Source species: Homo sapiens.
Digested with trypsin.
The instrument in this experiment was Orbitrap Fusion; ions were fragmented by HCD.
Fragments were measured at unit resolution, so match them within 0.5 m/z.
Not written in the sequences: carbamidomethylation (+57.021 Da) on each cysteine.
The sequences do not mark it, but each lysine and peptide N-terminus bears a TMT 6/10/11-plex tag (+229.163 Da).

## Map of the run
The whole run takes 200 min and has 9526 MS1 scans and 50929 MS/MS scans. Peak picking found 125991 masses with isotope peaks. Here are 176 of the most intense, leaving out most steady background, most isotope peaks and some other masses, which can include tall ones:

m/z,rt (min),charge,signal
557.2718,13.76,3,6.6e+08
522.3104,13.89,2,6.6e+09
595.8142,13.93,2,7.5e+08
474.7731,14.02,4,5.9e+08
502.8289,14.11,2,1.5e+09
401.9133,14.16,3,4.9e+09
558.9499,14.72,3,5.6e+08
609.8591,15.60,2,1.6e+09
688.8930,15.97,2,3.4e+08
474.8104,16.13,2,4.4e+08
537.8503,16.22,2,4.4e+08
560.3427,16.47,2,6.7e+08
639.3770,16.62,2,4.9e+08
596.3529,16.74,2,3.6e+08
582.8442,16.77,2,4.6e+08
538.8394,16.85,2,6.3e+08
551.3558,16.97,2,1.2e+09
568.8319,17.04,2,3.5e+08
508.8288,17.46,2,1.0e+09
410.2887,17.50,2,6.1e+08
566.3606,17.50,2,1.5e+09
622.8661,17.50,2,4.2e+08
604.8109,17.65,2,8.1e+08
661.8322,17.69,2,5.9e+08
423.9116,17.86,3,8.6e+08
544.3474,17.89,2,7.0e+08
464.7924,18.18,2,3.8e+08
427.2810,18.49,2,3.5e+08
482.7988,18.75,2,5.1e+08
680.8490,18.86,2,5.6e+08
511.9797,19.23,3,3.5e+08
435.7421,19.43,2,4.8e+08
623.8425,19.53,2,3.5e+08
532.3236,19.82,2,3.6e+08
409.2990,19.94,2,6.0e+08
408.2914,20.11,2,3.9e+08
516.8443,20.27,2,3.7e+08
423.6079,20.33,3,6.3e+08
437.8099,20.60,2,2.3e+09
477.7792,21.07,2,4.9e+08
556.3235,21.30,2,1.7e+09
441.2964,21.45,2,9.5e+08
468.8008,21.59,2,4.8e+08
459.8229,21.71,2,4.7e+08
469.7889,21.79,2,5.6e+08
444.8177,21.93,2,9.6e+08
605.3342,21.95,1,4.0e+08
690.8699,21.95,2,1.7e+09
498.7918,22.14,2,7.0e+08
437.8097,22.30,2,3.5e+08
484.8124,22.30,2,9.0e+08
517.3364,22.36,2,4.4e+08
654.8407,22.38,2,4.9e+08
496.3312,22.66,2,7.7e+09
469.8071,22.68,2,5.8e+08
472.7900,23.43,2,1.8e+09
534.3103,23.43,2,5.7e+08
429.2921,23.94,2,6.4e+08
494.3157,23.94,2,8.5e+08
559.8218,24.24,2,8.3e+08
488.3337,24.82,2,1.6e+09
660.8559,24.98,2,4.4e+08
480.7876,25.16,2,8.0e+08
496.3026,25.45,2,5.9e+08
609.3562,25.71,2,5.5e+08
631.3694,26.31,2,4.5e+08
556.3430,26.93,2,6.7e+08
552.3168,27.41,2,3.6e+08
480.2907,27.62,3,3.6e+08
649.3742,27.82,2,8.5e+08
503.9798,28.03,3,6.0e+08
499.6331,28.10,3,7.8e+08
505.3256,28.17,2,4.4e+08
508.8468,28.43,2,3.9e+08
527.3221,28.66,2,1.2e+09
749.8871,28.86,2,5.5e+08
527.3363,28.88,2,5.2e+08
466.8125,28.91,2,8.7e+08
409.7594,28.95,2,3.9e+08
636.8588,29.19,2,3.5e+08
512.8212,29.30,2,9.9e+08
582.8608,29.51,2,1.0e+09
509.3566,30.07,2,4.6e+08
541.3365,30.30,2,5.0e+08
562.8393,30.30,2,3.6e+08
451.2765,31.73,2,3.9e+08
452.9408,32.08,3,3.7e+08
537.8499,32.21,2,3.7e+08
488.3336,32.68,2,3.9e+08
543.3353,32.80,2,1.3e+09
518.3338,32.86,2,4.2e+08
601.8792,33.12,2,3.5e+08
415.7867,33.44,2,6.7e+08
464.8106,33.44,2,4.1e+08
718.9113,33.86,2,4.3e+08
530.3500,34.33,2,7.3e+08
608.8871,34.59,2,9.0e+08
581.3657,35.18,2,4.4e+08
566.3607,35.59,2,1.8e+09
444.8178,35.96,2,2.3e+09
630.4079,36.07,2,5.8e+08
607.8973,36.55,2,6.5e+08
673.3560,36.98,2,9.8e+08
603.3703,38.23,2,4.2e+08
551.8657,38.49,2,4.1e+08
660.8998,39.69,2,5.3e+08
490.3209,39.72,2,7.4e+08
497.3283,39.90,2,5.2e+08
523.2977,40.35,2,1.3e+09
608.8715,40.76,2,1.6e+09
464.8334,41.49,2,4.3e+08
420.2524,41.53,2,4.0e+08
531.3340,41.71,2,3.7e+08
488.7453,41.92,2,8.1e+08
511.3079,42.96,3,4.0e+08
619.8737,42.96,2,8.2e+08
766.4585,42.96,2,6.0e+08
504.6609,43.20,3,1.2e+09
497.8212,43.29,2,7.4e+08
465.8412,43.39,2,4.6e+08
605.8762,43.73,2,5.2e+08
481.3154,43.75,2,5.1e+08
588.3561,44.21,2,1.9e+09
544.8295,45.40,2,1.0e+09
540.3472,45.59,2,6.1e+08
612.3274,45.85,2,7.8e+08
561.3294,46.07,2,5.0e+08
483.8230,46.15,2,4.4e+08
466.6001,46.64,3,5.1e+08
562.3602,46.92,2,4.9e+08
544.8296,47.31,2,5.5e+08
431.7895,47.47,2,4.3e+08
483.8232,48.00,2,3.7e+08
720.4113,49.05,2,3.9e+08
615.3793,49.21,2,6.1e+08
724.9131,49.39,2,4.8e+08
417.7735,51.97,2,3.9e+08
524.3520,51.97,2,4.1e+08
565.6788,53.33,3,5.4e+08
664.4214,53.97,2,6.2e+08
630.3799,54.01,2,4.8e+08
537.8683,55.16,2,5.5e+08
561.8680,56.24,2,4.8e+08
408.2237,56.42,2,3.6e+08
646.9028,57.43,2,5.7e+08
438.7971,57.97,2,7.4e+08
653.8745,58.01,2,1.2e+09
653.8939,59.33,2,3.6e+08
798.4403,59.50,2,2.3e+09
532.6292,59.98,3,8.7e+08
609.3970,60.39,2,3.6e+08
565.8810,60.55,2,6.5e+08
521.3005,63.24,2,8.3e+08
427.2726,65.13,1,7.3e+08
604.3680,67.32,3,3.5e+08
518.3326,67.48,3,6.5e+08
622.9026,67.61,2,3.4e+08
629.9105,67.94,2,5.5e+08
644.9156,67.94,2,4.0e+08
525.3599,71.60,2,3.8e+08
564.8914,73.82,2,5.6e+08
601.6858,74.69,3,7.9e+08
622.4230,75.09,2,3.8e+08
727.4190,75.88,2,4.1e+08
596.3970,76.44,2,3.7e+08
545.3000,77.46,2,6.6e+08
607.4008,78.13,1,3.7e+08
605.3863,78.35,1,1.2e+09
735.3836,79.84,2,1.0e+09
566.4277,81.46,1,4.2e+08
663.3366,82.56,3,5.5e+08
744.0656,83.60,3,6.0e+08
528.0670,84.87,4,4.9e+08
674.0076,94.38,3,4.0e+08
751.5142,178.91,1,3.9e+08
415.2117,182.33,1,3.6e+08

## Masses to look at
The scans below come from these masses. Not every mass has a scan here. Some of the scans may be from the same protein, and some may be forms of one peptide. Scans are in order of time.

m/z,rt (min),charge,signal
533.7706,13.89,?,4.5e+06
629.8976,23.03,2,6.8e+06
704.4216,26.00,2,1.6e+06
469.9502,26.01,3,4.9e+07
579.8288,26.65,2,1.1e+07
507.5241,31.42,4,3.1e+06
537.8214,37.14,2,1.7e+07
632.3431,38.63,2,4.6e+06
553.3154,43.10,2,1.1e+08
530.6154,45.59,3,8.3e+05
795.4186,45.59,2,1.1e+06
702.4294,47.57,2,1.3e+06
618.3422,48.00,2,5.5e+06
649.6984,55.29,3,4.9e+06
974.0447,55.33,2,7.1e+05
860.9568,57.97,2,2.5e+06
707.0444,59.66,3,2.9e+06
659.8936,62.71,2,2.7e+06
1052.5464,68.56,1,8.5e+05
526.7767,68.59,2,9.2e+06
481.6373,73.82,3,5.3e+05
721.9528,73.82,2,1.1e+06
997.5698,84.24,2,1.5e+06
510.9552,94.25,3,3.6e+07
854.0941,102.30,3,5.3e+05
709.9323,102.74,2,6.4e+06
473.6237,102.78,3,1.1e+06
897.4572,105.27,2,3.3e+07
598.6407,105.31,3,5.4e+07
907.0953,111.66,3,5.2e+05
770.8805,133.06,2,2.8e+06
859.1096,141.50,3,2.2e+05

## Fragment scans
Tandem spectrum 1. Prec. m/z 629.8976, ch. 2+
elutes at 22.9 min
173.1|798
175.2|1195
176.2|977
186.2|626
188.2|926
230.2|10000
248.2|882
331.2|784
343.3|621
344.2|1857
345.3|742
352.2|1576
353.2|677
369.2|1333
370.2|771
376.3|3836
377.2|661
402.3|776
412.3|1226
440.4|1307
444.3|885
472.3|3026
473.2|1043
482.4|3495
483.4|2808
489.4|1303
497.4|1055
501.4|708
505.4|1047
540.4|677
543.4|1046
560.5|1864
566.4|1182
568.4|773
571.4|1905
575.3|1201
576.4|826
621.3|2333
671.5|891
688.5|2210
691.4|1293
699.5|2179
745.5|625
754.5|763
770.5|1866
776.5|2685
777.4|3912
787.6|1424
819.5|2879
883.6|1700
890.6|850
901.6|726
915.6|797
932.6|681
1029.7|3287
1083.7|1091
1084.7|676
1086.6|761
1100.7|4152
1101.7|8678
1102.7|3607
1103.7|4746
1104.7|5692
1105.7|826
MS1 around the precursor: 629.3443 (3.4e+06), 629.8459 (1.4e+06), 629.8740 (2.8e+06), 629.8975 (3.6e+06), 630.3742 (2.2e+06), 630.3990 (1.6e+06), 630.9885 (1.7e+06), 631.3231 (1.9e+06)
Fragment assignments:
376.3 → y1 +K
489.4 → y2 +L
560.5 → y3 +A
688.5 → y4 +Q
787.6 → y5 +V
915.6 → y6 +Q
344.2 → b1 +N
472.3 → b2 +Q
571.4 → b3 +V
699.5 → b4 +Q
770.5 → b5 +A
883.6 → b6 +L
444.3 → a2
543.4 → a3 or y3-NH3
671.5 → y4-NH3 or a4
377.2 → y1+i
473.2 → b2+i
Top candidate: NQVQALK [almost certain, 99%]
Protein: DNA polymerase epsilon subunit 2 (POLE2, P56282)

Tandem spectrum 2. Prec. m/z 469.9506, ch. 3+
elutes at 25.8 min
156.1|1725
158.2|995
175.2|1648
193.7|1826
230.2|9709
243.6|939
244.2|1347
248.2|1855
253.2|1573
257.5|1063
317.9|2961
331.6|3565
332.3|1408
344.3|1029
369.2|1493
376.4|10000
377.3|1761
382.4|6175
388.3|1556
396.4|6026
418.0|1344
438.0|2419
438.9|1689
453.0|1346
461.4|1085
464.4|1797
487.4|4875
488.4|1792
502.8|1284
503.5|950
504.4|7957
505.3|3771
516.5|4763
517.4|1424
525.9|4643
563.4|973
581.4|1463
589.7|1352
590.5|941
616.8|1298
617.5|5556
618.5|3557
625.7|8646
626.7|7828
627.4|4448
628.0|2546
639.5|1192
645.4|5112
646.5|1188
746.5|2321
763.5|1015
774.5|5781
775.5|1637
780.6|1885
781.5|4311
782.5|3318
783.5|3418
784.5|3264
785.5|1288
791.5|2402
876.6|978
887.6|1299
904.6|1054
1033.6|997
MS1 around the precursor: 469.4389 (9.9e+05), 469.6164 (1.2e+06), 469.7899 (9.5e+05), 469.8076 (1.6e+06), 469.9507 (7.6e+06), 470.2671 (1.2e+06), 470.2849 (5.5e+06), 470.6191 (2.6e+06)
Fragment assignments:
376.4 → y1 +K
504.4 → y2 +Q
617.5 → y3 +L
746.5 → y4 +E
193.7 → b1^2 +R
331.6 → b3^2 +FE
791.5 → b4 +E
396.4 → b4^2
904.6 → b5 +L
453.0 → b5^2
377.3 → y1+i
Top candidate: RFEELQK [almost certain, 99%]
Protein: 2-oxoadipate dehydrogenase complex component E1 (DHTKD1, Q96HY7)

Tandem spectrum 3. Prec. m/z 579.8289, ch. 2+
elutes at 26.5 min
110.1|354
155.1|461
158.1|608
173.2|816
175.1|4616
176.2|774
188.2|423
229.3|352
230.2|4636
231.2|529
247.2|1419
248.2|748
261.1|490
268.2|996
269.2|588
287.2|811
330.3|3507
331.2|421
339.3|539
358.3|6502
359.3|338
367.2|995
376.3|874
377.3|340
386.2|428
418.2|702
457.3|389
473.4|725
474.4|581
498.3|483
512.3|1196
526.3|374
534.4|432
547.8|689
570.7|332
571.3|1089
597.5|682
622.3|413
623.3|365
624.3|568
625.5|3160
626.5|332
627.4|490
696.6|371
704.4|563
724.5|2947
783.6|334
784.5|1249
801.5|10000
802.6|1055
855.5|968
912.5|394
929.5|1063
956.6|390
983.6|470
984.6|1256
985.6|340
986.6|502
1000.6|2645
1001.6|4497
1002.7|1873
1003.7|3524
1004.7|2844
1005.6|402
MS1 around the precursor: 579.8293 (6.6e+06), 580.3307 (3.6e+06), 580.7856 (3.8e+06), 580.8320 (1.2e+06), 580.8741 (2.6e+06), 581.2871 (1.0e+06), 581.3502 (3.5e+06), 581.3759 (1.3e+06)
Fragment assignments:
175.1 → y1 +R
534.4 → y4 +VME
704.4 → y6 +GL
801.5 → y7 +P
358.3 → b1 +Q
512.3 → b3 +PG
625.5 → b4 +L
724.5 → b5 +V
855.5 → b6 +M
984.6 → b7 +E
158.1 → y1-NH3
287.2 → y2-NH3
418.2 → y3-NH3
784.5 → y7-NH3
330.3 → a1
597.5 → a4
696.6 → a5
956.6 → a7
359.3 → b1+i
626.5 → b4+i
802.6 → y7+i
985.6 → b7+i
Top candidate: QPGLVMER [almost certain, 99%]
Protein: LLGL scribble cell polarity complex component 2 (LLGL2, Q6P1M3)

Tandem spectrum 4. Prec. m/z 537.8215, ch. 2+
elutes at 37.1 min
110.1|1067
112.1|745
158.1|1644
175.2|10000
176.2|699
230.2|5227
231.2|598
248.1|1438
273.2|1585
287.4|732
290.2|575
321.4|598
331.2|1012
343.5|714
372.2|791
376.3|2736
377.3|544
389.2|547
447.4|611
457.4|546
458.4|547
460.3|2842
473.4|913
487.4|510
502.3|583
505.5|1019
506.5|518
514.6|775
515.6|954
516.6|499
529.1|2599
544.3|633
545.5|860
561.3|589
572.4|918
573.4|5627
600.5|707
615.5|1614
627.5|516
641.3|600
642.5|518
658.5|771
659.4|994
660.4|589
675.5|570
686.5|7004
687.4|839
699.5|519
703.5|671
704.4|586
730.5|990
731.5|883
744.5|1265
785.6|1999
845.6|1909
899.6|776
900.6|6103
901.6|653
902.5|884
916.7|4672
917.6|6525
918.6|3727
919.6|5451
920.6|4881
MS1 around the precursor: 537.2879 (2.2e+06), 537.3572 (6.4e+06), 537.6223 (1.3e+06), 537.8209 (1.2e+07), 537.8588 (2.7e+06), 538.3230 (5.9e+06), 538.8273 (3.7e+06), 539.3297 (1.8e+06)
Fragment assignments:
175.2 → y1 +R
290.2 → y2 +D
389.2 → y3 +V
502.3 → y4 +L
615.5 → y5 +L
744.5 → y6 +E
331.2 → b1 +T
460.3 → b2 +E
573.4 → b3 +L
686.5 → b4 +L
785.6 → b5 +V
900.6 → b6 +D
158.1 → y1-NH3
273.2 → y2-NH3
372.2 → y3-NH3
545.5 → a3
658.5 → a4
529.1 → precursor-H2O^2
687.4 → b4+i
901.6 → b6+i
Top candidate: TELLVDR [almost certain, 99%]
Protein: Mitochondrial intermediate peptidase (MIPEP, Q99797) (or a close relative)

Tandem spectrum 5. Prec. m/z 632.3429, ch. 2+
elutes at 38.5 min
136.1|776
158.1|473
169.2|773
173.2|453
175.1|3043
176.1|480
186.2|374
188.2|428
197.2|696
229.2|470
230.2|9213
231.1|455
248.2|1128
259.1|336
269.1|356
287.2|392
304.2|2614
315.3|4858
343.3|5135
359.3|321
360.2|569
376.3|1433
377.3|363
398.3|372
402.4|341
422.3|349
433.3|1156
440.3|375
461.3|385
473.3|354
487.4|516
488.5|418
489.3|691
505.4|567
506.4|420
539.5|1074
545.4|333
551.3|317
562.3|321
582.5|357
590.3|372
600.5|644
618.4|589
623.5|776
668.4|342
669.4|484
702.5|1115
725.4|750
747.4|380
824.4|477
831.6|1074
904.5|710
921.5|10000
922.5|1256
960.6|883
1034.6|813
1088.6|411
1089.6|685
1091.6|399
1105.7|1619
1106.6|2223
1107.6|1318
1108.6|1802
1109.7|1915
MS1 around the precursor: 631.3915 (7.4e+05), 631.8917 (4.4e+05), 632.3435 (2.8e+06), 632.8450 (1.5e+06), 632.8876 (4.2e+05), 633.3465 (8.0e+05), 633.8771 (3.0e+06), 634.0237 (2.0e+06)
Fragment assignments:
175.1 → y1 +R
304.2 → y2 +E
433.3 → y3 +E
562.3 → y4 +E
725.4 → y5 +Y
824.4 → y6 +V
921.5 → y7 +P
461.3 → y7^2
343.3 → b1 +I
440.3 → b2 +P
539.5 → b3 +V
702.5 → b4 +Y
831.6 → b5 +E
960.6 → b6 +E
1089.6 → b7 +E
158.1 → y1-NH3
287.2 → y2-NH3
904.5 → y7-NH3
422.3 → b2-H2O
315.3 → a1
623.5 → precursor-H2O^2
136.1 → imm Y
922.5 → y7+i
Top candidate: IPVYEEER [almost certain, 99%]
Protein: Metal transporter CNNM3 (CNNM3, Q8NE01)

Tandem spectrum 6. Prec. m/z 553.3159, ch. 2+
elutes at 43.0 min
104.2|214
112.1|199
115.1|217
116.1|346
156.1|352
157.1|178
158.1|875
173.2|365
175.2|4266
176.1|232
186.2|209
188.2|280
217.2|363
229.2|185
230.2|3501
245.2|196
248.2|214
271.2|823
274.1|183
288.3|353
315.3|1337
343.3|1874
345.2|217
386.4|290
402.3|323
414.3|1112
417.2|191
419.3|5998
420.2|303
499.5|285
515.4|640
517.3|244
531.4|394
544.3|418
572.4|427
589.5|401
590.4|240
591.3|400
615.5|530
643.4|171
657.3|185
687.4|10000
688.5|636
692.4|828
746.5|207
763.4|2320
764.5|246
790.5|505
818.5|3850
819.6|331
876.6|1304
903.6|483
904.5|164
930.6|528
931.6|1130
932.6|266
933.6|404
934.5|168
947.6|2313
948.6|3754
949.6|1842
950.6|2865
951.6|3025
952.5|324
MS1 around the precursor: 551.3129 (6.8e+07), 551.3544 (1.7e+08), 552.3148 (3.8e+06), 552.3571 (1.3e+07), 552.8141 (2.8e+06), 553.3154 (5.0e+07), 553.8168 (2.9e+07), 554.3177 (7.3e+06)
Fragment assignments:
175.2 → y1 +R
288.3 → y2 +L
419.3 → y3 +M
591.3 → y5 +GD
692.4 → y6 +T
763.4 → y7 +A
343.3 → b1 +L
414.3 → b2 +A
515.4 → b3 +T
572.4 → b4 +G
687.4 → b5 +D
818.5 → b6 +M
931.6 → b7 +L
158.1 → y1-NH3
271.2 → y2-NH3
402.3 → y3-NH3
517.3 → y4-NH3
746.5 → y7-NH3
315.3 → a1
386.4 → a2
790.5 → a6
903.6 → a7
104.2 → imm M
420.2 → y3+i
688.5 → b5+i
764.5 → y7+i
819.6 → b6+i
932.6 → b7+i
Top candidate: LATGDMLR [almost certain, 99%]
Protein: Adenylate kinase 2, mitochondrial (AK2, P54819)

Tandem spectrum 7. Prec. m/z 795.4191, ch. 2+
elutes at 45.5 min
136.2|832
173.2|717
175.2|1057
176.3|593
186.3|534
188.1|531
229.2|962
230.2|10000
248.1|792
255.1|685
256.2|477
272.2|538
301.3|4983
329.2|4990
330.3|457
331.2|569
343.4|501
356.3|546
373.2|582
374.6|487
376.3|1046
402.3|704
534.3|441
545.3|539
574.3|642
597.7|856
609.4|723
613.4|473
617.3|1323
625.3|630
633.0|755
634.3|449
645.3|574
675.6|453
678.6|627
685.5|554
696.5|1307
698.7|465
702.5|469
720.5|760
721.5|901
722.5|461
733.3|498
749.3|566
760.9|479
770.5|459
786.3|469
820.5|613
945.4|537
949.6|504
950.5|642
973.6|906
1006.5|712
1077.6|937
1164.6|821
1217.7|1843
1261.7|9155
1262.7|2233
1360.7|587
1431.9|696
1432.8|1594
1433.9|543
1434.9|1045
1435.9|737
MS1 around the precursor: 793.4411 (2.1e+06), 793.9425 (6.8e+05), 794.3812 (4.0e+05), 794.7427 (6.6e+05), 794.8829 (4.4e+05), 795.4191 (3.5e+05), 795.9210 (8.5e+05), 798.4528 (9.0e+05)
Fragment assignments:
175.2 → y1 +R
272.2 → y2 +P
617.3 → y5 +PFT
1006.5 → y8 +TCQ
1077.6 → y9 +A
1164.6 → y10 +S
1261.7 → y11 +P
329.2 → b1 +V
685.5 → b5
973.6 → b7 +CQ
1217.7 → b9 +PF
255.1 → y2-NH3
356.3 → y3-NH3
301.3 → a1
1262.7 → y11+i
Top candidate: VPSATCQPFTPR [almost certain, 99%]
Protein: Zinc finger protein 503 (ZNF503, Q96F45)

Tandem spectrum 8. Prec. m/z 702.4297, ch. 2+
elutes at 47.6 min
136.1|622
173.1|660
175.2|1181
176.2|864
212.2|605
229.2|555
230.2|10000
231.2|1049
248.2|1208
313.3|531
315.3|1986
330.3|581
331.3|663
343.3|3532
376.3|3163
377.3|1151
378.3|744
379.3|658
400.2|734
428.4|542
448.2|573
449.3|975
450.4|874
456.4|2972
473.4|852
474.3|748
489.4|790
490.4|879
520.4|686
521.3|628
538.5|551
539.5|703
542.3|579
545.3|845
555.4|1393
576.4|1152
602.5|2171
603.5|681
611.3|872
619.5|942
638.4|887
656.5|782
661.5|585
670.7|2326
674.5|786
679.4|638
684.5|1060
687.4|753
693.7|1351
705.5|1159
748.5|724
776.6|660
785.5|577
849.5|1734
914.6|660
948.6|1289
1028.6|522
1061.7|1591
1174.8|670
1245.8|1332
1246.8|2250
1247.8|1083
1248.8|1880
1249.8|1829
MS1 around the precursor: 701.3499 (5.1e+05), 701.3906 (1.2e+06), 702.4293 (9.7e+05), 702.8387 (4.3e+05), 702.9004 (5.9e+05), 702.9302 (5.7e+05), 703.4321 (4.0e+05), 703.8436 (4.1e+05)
Fragment assignments:
376.3 → y1 +K
490.4 → y2 +N
619.5 → y3 +E
748.5 → y4 +E
849.5 → y5 +T
948.6 → y6 +V
1061.7 → y7 +L
343.3 → b1 +I
456.4 → b2 +L
555.4 → b3 +V
656.5 → b4 +T
785.5 → b5 +E
914.6 → b6 +E
1028.6 → b7 +N
473.4 → y2-NH3
638.4 → b4-H2O
315.3 → a1
428.4 → a2
693.7 → precursor-H2O^2
377.3 → y1+i
Top candidate: ILVTEENK [almost certain, 99%]
Protein: E3 ubiquitin-protein ligase HUWE1 (HUWE1, Q7Z6Z7) (or a close relative)

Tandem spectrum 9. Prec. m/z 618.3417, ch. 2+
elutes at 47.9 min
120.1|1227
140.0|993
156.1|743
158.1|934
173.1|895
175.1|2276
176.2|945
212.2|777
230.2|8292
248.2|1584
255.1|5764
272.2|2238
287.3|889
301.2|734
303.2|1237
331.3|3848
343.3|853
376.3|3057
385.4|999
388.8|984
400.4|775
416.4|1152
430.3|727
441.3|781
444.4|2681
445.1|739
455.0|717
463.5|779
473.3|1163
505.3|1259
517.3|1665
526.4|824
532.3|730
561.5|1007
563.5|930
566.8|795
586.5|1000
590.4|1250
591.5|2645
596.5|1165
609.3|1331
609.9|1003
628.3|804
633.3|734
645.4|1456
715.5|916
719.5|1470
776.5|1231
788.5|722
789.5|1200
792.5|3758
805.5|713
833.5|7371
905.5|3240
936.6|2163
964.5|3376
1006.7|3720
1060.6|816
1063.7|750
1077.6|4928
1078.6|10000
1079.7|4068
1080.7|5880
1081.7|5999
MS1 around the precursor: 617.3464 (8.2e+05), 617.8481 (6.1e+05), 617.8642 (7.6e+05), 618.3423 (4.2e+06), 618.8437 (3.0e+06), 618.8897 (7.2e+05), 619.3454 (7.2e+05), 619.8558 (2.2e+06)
Fragment assignments:
175.1 → y1 +R
272.2 → y2 +P
517.3 → y5 +GGM
645.4 → y6 +Q
792.5 → y7 +F
905.5 → y8 +I
331.3 → b1 +T
444.4 → b2 +I
591.5 → b3 +F
719.5 → b4 +Q
776.5 → b5 +G
833.5 → b6 +G
964.5 → b7 +M
158.1 → y1-NH3
628.3 → y6-NH3
303.2 → a1
416.4 → a2
563.5 → a3
805.5 → a6
936.6 → a7
609.3 → precursor-H2O^2
120.1 → imm F
Top candidate: TIFQGGMPR [almost certain, 99%]
Protein: LLGL scribble cell polarity complex component 2 (LLGL2, Q6P1M3)

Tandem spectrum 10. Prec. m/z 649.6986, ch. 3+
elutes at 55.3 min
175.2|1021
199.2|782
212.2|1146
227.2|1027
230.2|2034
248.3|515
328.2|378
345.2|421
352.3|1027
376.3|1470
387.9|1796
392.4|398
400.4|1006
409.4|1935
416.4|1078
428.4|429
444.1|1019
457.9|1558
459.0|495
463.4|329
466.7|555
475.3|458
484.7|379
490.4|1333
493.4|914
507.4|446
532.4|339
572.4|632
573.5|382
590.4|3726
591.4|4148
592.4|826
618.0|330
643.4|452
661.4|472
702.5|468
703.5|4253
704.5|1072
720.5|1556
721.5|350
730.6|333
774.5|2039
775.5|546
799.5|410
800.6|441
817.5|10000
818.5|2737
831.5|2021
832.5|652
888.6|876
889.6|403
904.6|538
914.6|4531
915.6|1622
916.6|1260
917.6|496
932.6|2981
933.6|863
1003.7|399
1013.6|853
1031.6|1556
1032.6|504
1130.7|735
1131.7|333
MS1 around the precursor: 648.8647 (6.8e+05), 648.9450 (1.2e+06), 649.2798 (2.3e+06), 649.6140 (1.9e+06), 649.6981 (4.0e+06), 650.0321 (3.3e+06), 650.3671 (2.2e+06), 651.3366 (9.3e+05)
Fragment assignments:
376.3 → y1 +K
490.4 → y2 +N
591.4 → y3 +T
720.5 → y4 +E
817.5 → y5 +P
409.4 → y5^2
916.6 → y6 +V
475.3 → b3 +STG
590.4 → b4 +D
703.5 → b5 +I
774.5 → b6 +A
387.9 → b6^2
831.5 → b7 +G
416.4 → b7^2
932.6 → b8 +T
1031.6 → b9 +V
1130.7 → b10 +V
702.5 → y4-H2O
799.5 → y5-H2O
800.6 → y5-NH3
572.4 → b4-H2O
914.6 → b8-H2O
457.9 → b8-H2O^2
1013.6 → b9-H2O
507.4 → b9-H2O^2
592.4 → y3+i
704.5 → b5+i
721.5 → y4+i
775.5 → b6+i
818.5 → y5+i
832.5 → b7+i
915.6 → b8-H2O+i
917.6 → y6+i
933.6 → b8+i
1032.6 → b9+i
1131.7 → b10+i
Top candidate: STGDIAGTVVPETNK [almost certain, 99%]
Protein: Tight junction protein 2 (TJP2, Q9UDY2)

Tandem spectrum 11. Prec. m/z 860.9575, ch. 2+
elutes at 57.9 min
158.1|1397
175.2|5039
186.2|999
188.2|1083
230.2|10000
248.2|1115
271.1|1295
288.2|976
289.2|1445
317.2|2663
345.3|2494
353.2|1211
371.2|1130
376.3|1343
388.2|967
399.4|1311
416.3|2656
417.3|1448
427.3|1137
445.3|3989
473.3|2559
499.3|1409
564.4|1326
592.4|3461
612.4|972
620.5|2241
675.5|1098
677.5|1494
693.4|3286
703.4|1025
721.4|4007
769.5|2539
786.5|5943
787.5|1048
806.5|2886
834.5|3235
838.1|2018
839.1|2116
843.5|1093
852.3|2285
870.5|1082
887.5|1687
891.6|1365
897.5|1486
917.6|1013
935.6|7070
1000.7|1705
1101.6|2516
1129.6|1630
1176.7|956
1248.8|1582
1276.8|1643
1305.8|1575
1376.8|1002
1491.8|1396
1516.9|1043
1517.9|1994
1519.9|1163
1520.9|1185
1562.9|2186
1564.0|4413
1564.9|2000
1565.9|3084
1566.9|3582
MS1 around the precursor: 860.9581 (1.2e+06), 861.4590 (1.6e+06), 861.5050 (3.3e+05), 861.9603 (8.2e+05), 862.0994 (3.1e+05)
Fragment assignments: nothing assigned
Top candidate: no confident match

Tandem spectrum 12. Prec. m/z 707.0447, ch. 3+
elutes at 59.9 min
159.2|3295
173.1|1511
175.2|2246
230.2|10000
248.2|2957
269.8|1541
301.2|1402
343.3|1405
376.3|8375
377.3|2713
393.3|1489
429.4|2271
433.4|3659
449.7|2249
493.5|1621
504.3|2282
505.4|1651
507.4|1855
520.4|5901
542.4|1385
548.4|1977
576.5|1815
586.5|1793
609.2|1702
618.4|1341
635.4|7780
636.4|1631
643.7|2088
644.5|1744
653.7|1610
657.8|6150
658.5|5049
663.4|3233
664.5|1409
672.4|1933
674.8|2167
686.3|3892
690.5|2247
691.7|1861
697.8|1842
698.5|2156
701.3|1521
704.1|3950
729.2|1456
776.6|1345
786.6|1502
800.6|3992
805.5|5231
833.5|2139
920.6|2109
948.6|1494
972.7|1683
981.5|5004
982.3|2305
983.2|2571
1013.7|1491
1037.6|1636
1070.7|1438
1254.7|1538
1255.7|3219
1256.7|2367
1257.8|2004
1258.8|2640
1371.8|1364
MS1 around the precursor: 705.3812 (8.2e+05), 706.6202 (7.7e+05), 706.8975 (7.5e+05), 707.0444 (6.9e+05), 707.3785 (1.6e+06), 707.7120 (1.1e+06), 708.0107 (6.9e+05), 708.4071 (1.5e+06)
Fragment assignments:
376.3 → y1 +K
433.4 → y2 +G
520.4 → y3 +S
635.4 → y4 +D
805.5 → y6 +GL
920.6 → y7 +D
698.5 → b4
393.3 → b5^2 +S
1013.7 → b7 +IS(fo)
507.4 → b7^2
657.8 → b9^2 +WD
1371.8 → b10 +G
686.3 → b10^2
800.6 → b12^2 +LD
618.4 → y4-NH3
701.3 → precursor-H2O^3
159.2 → imm W
377.3 → y1+i
636.4 → y4+i
Top candidate: NRPTSIS(fo)WDGLDSGK [highly likely, 85%]; or other [less likely, 15%]
Protein: Phosphatidylethanolamine-binding protein 1 (PEBP1, P30086)

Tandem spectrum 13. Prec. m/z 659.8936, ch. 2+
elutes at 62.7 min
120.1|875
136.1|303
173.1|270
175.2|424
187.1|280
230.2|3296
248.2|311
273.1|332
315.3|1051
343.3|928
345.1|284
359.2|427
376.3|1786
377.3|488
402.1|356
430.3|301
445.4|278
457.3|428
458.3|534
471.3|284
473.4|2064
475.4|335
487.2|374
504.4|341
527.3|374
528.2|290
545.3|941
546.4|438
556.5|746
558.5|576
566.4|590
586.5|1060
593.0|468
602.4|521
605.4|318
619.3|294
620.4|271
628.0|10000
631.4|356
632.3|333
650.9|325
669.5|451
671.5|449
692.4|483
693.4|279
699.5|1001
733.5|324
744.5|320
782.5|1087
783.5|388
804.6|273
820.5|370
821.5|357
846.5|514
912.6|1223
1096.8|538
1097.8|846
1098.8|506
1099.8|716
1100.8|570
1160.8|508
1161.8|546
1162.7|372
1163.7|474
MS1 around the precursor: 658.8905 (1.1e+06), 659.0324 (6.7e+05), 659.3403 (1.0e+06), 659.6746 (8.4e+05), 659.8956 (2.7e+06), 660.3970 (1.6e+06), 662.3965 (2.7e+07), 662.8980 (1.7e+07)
Fragment assignments:
175.2 → y1 +R
402.1 → y3 +RA
586.5 → y5 +LA
699.5 → y6 +L
359.2 → b1 +E
733.5 → b4 +NFL
602.4 → b3-H2O
445.4 → a2
473.4 → y4 or b2
120.1 → imm F
Top candidate: ENFLLARAR [highly likely, 85%]; or other [less likely, 15%]
Protein: Transient receptor potential cation channel subfamily M member 4 (TRPM4, Q8TD43)

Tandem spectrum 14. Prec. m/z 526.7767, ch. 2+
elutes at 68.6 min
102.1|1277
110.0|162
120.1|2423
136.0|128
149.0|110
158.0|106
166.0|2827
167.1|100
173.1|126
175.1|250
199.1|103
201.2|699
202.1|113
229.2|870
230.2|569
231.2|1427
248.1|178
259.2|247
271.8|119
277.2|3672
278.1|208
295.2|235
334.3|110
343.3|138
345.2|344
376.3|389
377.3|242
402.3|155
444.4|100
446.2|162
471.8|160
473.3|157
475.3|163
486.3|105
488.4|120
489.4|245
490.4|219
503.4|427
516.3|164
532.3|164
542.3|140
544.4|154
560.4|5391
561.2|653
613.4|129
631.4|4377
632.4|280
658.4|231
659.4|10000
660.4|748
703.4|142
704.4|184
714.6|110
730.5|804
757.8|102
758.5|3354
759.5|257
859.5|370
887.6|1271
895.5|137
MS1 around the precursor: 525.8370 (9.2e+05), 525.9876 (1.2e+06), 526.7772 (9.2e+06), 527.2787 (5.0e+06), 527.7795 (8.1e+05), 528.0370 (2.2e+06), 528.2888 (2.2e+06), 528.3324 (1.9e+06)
Fragment assignments:
166.0 → y1 +F
295.2 → y2 +E
345.2 → b1 +D
503.4 → b3 +GT
560.4 → b4 +G
659.4 → b5 +V
758.5 → b6 +V
887.6 → b7 +E
277.2 → y2-H2O
376.3 → y3-H2O
631.4 → a5
730.5 → a6
859.5 → a7
120.1 → imm F
561.2 → b4+i
660.4 → b5+i
759.5 → b6+i
Top candidate: DGTGVVEF [almost certain, 99%]
Protein: Serine/arginine-rich splicing factor 1 (SRSF1, Q07955)

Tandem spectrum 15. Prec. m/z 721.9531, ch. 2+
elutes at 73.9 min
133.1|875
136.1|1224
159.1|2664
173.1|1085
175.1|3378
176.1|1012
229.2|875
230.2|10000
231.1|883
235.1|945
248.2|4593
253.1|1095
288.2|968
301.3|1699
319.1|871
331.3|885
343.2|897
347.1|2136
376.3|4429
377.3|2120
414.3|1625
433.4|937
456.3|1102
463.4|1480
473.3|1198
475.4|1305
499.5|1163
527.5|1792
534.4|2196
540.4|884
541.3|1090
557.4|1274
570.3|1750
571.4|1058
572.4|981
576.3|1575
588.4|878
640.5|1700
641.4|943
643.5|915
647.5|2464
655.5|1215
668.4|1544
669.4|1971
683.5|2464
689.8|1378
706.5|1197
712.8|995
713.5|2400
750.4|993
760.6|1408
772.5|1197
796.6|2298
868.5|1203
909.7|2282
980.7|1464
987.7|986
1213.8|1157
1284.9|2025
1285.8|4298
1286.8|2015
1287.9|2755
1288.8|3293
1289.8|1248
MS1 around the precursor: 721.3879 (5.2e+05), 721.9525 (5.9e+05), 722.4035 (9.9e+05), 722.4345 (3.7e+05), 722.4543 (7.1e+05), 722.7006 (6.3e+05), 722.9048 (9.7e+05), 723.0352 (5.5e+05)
Fragment assignments:
376.3 → y1 +K
463.4 → y2 +S
534.4 → y3 +A
647.5 → y4 +L
760.6 → y5 +L
987.7 → y7 +NL
456.3 → b2 +PE
570.3 → b3 +N
683.5 → b4 +L
796.6 → b5 +L
909.7 → b6 +L
980.7 → b7 +A
655.5 → a4
Top candidate: PENLLLASK [almost certain, 99%]
Protein: Calcium/calmodulin-dependent protein kinase type II subunit beta (CAMK2B, Q13554) (or a close relative)

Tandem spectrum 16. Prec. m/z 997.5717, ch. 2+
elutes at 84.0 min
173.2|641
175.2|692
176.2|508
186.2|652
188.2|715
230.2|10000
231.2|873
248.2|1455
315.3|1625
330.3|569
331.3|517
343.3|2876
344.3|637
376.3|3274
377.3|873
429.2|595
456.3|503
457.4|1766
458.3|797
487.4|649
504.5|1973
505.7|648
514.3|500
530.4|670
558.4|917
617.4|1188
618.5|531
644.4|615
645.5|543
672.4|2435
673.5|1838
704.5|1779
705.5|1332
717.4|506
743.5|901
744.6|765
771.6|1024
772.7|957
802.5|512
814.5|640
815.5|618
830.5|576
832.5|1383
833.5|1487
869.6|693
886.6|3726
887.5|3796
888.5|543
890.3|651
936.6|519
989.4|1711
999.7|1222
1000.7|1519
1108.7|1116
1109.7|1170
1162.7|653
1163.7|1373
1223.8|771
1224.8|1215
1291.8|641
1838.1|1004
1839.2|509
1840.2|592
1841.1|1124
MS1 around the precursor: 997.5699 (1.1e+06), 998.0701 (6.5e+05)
Fragment assignments:
376.3 → y1 +K
504.5 → y2 +Q
617.4 → y3 +L
704.5 → y4 +S
832.5 → y5 +Q
1108.7 → y7 +LY
1223.8 → y8 +D
343.3 → b1 +L
457.4 → b2 +N
558.4 → b3 +T
672.4 → b4 +N
771.6 → b5 +V
886.6 → b6 +D
999.7 → b7 +L
1162.7 → b8 +Y
487.4 → y2-NH3
814.5 → y5-H2O
869.6 → b6-NH3
315.3 → a1
429.2 → a2
530.4 → a3
644.4 → a4
743.5 → a5
989.4 → precursor-NH3^2
377.3 → y1+i
505.7 → y2+i
618.5 → y3+i
Top candidate: LNTNVDLYQSLQK [almost certain, 99%]
Protein: Mitochondrial intermediate peptidase (MIPEP, Q99797)

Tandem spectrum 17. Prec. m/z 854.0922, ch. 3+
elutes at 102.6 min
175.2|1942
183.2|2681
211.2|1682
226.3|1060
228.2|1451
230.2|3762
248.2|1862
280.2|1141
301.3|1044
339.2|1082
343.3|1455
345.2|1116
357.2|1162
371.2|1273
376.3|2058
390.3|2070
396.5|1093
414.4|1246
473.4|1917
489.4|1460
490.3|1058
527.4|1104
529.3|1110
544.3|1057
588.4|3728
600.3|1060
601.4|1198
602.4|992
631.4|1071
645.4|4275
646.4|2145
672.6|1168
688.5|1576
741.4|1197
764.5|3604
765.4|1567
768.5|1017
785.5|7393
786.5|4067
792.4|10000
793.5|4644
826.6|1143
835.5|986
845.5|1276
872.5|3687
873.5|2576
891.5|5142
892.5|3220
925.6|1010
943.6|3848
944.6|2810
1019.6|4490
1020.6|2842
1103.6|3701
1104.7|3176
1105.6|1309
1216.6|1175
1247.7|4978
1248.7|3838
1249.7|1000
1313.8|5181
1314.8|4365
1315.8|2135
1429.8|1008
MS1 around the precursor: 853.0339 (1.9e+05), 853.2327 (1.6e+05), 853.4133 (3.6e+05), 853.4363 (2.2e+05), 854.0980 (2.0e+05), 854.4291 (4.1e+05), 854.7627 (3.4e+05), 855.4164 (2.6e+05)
Fragment assignments:
175.2 → y1 +R
390.3 → y4 +GAS
489.4 → y5 +V
631.4 → y7 +AA
688.5 → y8 +G
785.5 → y9 +P
872.5 → y10 +S
943.6 → y11 +A
1103.6 → y12 +C
1216.6 → y13 +L
1313.8 → y14 +P
835.5 → y17^2 +QLD
345.2 → b1 +D
473.4 → b3 +GA
588.4 → b4 +D
645.4 → b5 +G
792.4 → b6 +F
891.5 → b7 +V
1019.6 → b8 +Q
1247.7 → b10 +LD
768.5 → y9-NH3
925.6 → y11-H2O
826.6 → y17-H2O^2
764.5 → a6
646.4 → b5+i
786.5 → y9+i
793.5 → b6+i
892.5 → b7+i
944.6 → y11+i
1020.6 → b8+i
1104.7 → y12+i
1248.7 → b10+i
1314.8 → y14+i
Top candidate: DGADGFVQLDPLCASPGAAVGASR [almost certain, 99%]
Protein: ATPase family gene 2 protein homolog B (AFG2B, Q9BVQ7)

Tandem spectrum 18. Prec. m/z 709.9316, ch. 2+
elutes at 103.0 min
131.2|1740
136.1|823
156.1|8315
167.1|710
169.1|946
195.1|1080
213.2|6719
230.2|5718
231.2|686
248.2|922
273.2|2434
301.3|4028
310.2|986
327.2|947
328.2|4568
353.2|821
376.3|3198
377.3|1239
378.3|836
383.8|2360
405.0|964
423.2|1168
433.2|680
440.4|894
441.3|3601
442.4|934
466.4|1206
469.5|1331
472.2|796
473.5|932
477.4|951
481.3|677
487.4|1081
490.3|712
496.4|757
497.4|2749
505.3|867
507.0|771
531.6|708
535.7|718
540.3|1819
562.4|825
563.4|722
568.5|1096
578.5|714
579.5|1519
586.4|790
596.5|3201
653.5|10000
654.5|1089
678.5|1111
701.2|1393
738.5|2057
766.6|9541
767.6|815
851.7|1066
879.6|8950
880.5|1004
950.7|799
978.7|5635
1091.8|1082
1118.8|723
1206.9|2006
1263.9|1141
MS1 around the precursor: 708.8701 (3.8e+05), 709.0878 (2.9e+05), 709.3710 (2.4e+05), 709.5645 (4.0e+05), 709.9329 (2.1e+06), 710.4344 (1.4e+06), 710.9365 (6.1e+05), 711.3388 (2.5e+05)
Fragment assignments:
156.1 → y1 +H
213.2 → y2 +G
328.2 → y3 +D
441.3 → y4 +L
540.3 → y5 +V
327.2 → y6^2 +L
383.8 → y7^2 +I
1118.8 → y11
301.3 → b1 +A
497.4 → b3 +PV
596.5 → b4 +V
879.6 → b7 +GIL
978.7 → b8 +V
1091.8 → b9 +L
1206.9 → b10 +D
1263.9 → b11 +G
195.1 → y2-H2O
310.2 → y3-H2O
423.2 → y4-H2O
578.5 → b4-H2O
579.5 → b4-NH3
273.2 → a1
469.5 → a3
568.5 → a4
851.7 → a7
950.7 → a8
653.5 → b5 or y6
766.6 → y7 or b6
701.2 → precursor-H2O^2
442.4 → y4+i
880.5 → b7+i
Top candidate: APVVGILVLDGH [almost certain, 99%]
Protein: LLGL scribble cell polarity complex component 2 (LLGL2, Q6P1M3)

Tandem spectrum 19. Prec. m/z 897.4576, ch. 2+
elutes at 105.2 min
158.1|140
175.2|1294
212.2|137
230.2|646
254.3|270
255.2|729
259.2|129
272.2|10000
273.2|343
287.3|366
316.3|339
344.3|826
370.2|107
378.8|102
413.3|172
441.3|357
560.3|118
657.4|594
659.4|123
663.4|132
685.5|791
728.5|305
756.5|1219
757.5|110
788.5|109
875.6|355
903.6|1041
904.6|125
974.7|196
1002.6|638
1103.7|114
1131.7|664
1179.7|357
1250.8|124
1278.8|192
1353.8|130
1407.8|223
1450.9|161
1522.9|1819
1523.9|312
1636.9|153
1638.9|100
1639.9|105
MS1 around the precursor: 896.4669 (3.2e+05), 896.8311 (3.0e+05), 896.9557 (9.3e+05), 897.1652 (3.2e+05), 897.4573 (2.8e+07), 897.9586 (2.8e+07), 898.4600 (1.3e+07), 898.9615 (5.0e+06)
Fragment assignments:
175.2 → y1 +R
272.2 → y2 +P
663.4 → y5 +FED
287.3 → b1 +G
344.3 → b2 +G
441.3 → b3 +P
685.5 → b5 +PF
756.5 → b6 +A
903.6 → b7 +F
1002.6 → b8 +V
1131.7 → b9 +E
1278.8 → b10 +F
1407.8 → b11 +E
1522.9 → b12 +D
254.3 → y2-H2O
255.2 → y2-NH3
316.3 → a2
413.3 → a3
657.4 → a5
728.5 → a6
875.6 → a7
757.5 → b6+i
904.6 → b7+i
1523.9 → b12+i
Top candidate: GGPPFAFVEFEDPR [almost certain, 99%]
Protein: Serine/arginine-rich splicing factor 1 (SRSF1, Q07955)

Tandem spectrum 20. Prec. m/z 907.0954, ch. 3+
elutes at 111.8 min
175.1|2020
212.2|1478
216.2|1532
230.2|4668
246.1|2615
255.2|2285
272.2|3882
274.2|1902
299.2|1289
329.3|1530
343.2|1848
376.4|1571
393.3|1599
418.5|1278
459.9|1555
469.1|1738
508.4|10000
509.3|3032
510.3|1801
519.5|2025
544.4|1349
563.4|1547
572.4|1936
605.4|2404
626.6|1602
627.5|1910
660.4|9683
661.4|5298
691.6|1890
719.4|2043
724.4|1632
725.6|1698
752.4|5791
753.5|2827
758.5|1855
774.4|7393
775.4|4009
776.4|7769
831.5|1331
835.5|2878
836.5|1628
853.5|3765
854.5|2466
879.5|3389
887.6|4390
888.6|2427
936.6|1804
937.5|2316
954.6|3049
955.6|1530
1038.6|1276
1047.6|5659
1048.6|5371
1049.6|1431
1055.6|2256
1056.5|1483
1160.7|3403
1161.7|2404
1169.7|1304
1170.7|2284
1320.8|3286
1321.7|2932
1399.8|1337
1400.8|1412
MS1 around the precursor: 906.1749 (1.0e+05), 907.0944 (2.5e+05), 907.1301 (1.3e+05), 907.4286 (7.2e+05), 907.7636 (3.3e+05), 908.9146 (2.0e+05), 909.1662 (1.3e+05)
Fragment assignments:
175.1 → y1 +R
272.2 → y2 +P
563.4 → y5 +GSF
660.4 → y6 +P
774.4 → y7 +N
887.6 → y8 +I
1047.6 → y9 +C
1160.7 → y10 +L
1320.8 → y11 +C
725.6 → y12^2 +E
393.3 → b1 +Y
508.4 → b2 +D
605.4 → b3 +P
752.4 → b4 +F
853.5 → b5 +T
954.6 → b6 +T
1055.6 → b7 +T
1169.7 → b8 +N
1399.8 → b10 +TE
255.2 → y2-NH3
835.5 → b5-H2O
936.6 → b6-H2O
691.6 → b10-H2O^2
724.4 → a4
509.3 → b2+i
661.4 → y6+i
753.5 → b4+i
775.4 → y7+i
836.5 → b5-H2O+i
854.5 → b5+i
888.6 → y8+i
955.6 → b6+i
1056.5 → b7+i
1161.7 → y10+i
1321.7 → y11+i
1400.8 → b10+i
Top candidate: YDPFTTTNTECLCINPGSFPR [almost certain, 99%]
Protein: DNA polymerase epsilon subunit 2 (POLE2, P56282)

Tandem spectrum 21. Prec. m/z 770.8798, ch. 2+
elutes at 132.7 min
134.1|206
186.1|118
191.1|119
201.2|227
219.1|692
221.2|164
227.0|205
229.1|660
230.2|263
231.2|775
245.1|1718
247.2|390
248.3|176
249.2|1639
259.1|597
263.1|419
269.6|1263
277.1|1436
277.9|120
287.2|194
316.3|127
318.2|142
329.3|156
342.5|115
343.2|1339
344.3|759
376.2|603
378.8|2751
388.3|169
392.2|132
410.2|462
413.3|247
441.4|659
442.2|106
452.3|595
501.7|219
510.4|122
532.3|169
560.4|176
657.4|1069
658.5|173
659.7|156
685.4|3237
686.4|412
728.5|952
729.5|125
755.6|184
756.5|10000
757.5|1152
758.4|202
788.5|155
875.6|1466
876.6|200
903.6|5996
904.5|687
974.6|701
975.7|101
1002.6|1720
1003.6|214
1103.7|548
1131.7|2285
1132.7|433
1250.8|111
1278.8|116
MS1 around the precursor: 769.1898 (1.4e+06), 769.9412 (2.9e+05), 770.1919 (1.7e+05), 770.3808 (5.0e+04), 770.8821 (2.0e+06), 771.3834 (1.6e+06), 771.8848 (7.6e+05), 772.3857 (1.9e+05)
Compared with scan 19, this peptide measures about 253.16 Da lighter. Recurring here: scan 19's b2, b3, b5, b6, b7, b8, b9 and b10. Shifted by that mass: that scan's y5 to 410.2 (y3 here).
Fragment assignments:
134.1 → y1 +D
263.1 → y2 +E
410.2 → y3 +F
344.3 → b2 +GG
441.4 → b3 +P
685.4 → b5 +PF
756.5 → b6 +A
903.6 → b7 +F
1002.6 → b8 +V
1131.7 → b9 +E
1278.8 → b10 +F
245.1 → y2-H2O
259.1 → a1
413.3 → a3
657.4 → a5
728.5 → a6
875.6 → a7
974.6 → a8
1103.7 → a9
442.2 → b3+i
686.4 → b5+i
757.5 → b6+i
904.5 → b7+i
1132.7 → b9+i
Top candidate: GGPPFAFVEFED [almost certain, 99%]
Protein: Serine/arginine-rich splicing factor 1 (SRSF1, Q07955)

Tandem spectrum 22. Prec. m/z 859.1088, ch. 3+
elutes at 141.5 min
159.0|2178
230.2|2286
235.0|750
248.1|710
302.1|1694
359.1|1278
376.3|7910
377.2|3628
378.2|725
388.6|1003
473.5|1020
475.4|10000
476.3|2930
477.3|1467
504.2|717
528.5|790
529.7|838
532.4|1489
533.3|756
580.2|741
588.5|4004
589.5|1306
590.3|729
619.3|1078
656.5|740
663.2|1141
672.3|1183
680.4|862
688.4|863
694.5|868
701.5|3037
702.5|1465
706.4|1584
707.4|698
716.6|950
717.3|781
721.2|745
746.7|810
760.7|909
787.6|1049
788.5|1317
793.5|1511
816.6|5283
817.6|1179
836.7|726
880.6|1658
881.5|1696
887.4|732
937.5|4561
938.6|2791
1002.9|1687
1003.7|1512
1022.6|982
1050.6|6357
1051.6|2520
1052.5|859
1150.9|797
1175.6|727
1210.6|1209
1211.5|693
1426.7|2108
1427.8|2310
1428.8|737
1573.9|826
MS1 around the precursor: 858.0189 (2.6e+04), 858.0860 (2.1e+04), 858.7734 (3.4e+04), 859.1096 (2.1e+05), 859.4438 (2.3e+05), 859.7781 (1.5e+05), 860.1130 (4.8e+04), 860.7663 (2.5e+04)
Fragment assignments:
376.3 → y1 +K
475.4 → y2 +V
588.5 → y3 +L
701.5 → y4 +L
816.6 → y5 +D
1002.9 → y6 +W
1022.6 → y16^2
532.4 → b3 +SSQ
619.3 → b4 +S
706.4 → b5 +S
793.5 → b6 +S
937.5 → b8 +SG
1050.6 → b9 +I
1210.6 → b10 +C
656.5 → b11^2 +T
1426.7 → b12 +D
1573.9 → b13 +F
787.6 → b13^2
688.4 → b5-H2O
880.6 → b7 or b14^2
159.0 → imm W
476.3 → y2+i
589.5 → y3+i
702.5 → y4+i
707.4 → b5+i
817.6 → y5+i
938.6 → b8+i
1051.6 → b9+i
1211.5 → b10+i
1427.8 → b12+i
Top candidate: SSQSSSSGICTDFWDLLVK [almost certain, 99%]
Protein: E3 ubiquitin-protein ligase HUWE1 (HUWE1, Q7Z6Z7)

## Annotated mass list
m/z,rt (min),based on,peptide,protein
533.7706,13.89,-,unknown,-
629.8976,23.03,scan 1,NQVQALK,POLE2
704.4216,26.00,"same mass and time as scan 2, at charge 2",RFEELQK,DHTKD1
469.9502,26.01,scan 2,RFEELQK,DHTKD1
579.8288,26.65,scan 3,QPGLVMER,LLGL2
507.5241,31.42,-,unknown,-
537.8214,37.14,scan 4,TELLVDR,MIPEP (or a close relative)
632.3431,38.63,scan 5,IPVYEEER,CNNM3
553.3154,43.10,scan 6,LATGDMLR,AK2
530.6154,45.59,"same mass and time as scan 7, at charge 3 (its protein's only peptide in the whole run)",VPSATCQPFTPR,ZNF503 (rests on one peptide)
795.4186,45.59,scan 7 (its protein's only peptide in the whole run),VPSATCQPFTPR,ZNF503 (rests on one peptide)
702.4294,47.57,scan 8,ILVTEENK,HUWE1 (or a close relative)
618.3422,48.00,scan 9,TIFQGGMPR,LLGL2
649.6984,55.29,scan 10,STGDIAGTVVPETNK,TJP2
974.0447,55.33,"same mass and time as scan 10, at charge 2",STGDIAGTVVPETNK,TJP2
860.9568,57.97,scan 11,unknown,-
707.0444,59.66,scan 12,NRPTSIS(fo)WDGLDSGK,PEBP1
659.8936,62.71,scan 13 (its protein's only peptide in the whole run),ENFLLARAR,TRPM4 (rests on one peptide)
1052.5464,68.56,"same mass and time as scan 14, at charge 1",DGTGVVEF,SRSF1
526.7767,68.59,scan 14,DGTGVVEF,SRSF1
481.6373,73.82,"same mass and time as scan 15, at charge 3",PENLLLASK,CAMK2B (or a close relative)
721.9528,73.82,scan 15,PENLLLASK,CAMK2B (or a close relative)
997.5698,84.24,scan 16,LNTNVDLYQSLQK,MIPEP
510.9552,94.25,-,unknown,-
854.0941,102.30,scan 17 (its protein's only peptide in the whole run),DGADGFVQLDPLCASPGAAVGASR,AFG2B (rests on one peptide)
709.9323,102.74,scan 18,APVVGILVLDGH,LLGL2
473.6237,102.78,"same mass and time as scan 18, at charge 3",APVVGILVLDGH,LLGL2
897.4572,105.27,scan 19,GGPPFAFVEFEDPR,SRSF1
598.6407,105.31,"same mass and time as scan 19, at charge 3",GGPPFAFVEFEDPR,SRSF1
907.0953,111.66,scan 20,YDPFTTTNTECLCINPGSFPR,POLE2
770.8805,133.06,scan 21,GGPPFAFVEFED,SRSF1
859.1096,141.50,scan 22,SSQSSSSGICTDFWDLLVK,HUWE1

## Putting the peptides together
- Scans 1 and 20: 2 peptides of DNA polymerase epsilon subunit 2 (POLE2, P56282). These scans cover residues 333-339 and 484-504 of its 527 residues.
- Scans 3, 9 and 18: 3 peptides of LLGL scribble cell polarity complex component 2 (LLGL2, Q6P1M3). These scans cover residues 298-306, 774-785 and 971-978 of its 1020 residues.
- Scans 4 and 16: 2 peptides of Mitochondrial intermediate peptidase (MIPEP, Q99797). These scans cover residues 88-94 and 152-164 of its 713 residues. 1 of the peptides could also come from a close relative.
- Scans 8 and 22: 2 peptides of E3 ubiquitin-protein ligase HUWE1 (HUWE1, Q7Z6Z7). These scans cover residues 3376-3394 and 4196-4203 of its 4374 residues. 1 of the peptides could also come from a close relative.
- Scans 14, 19 and 21: 3 peptides of Serine/arginine-rich splicing factor 1 (SRSF1, Q07955). These scans cover residues 52-65 and 155-162 of its 248 residues.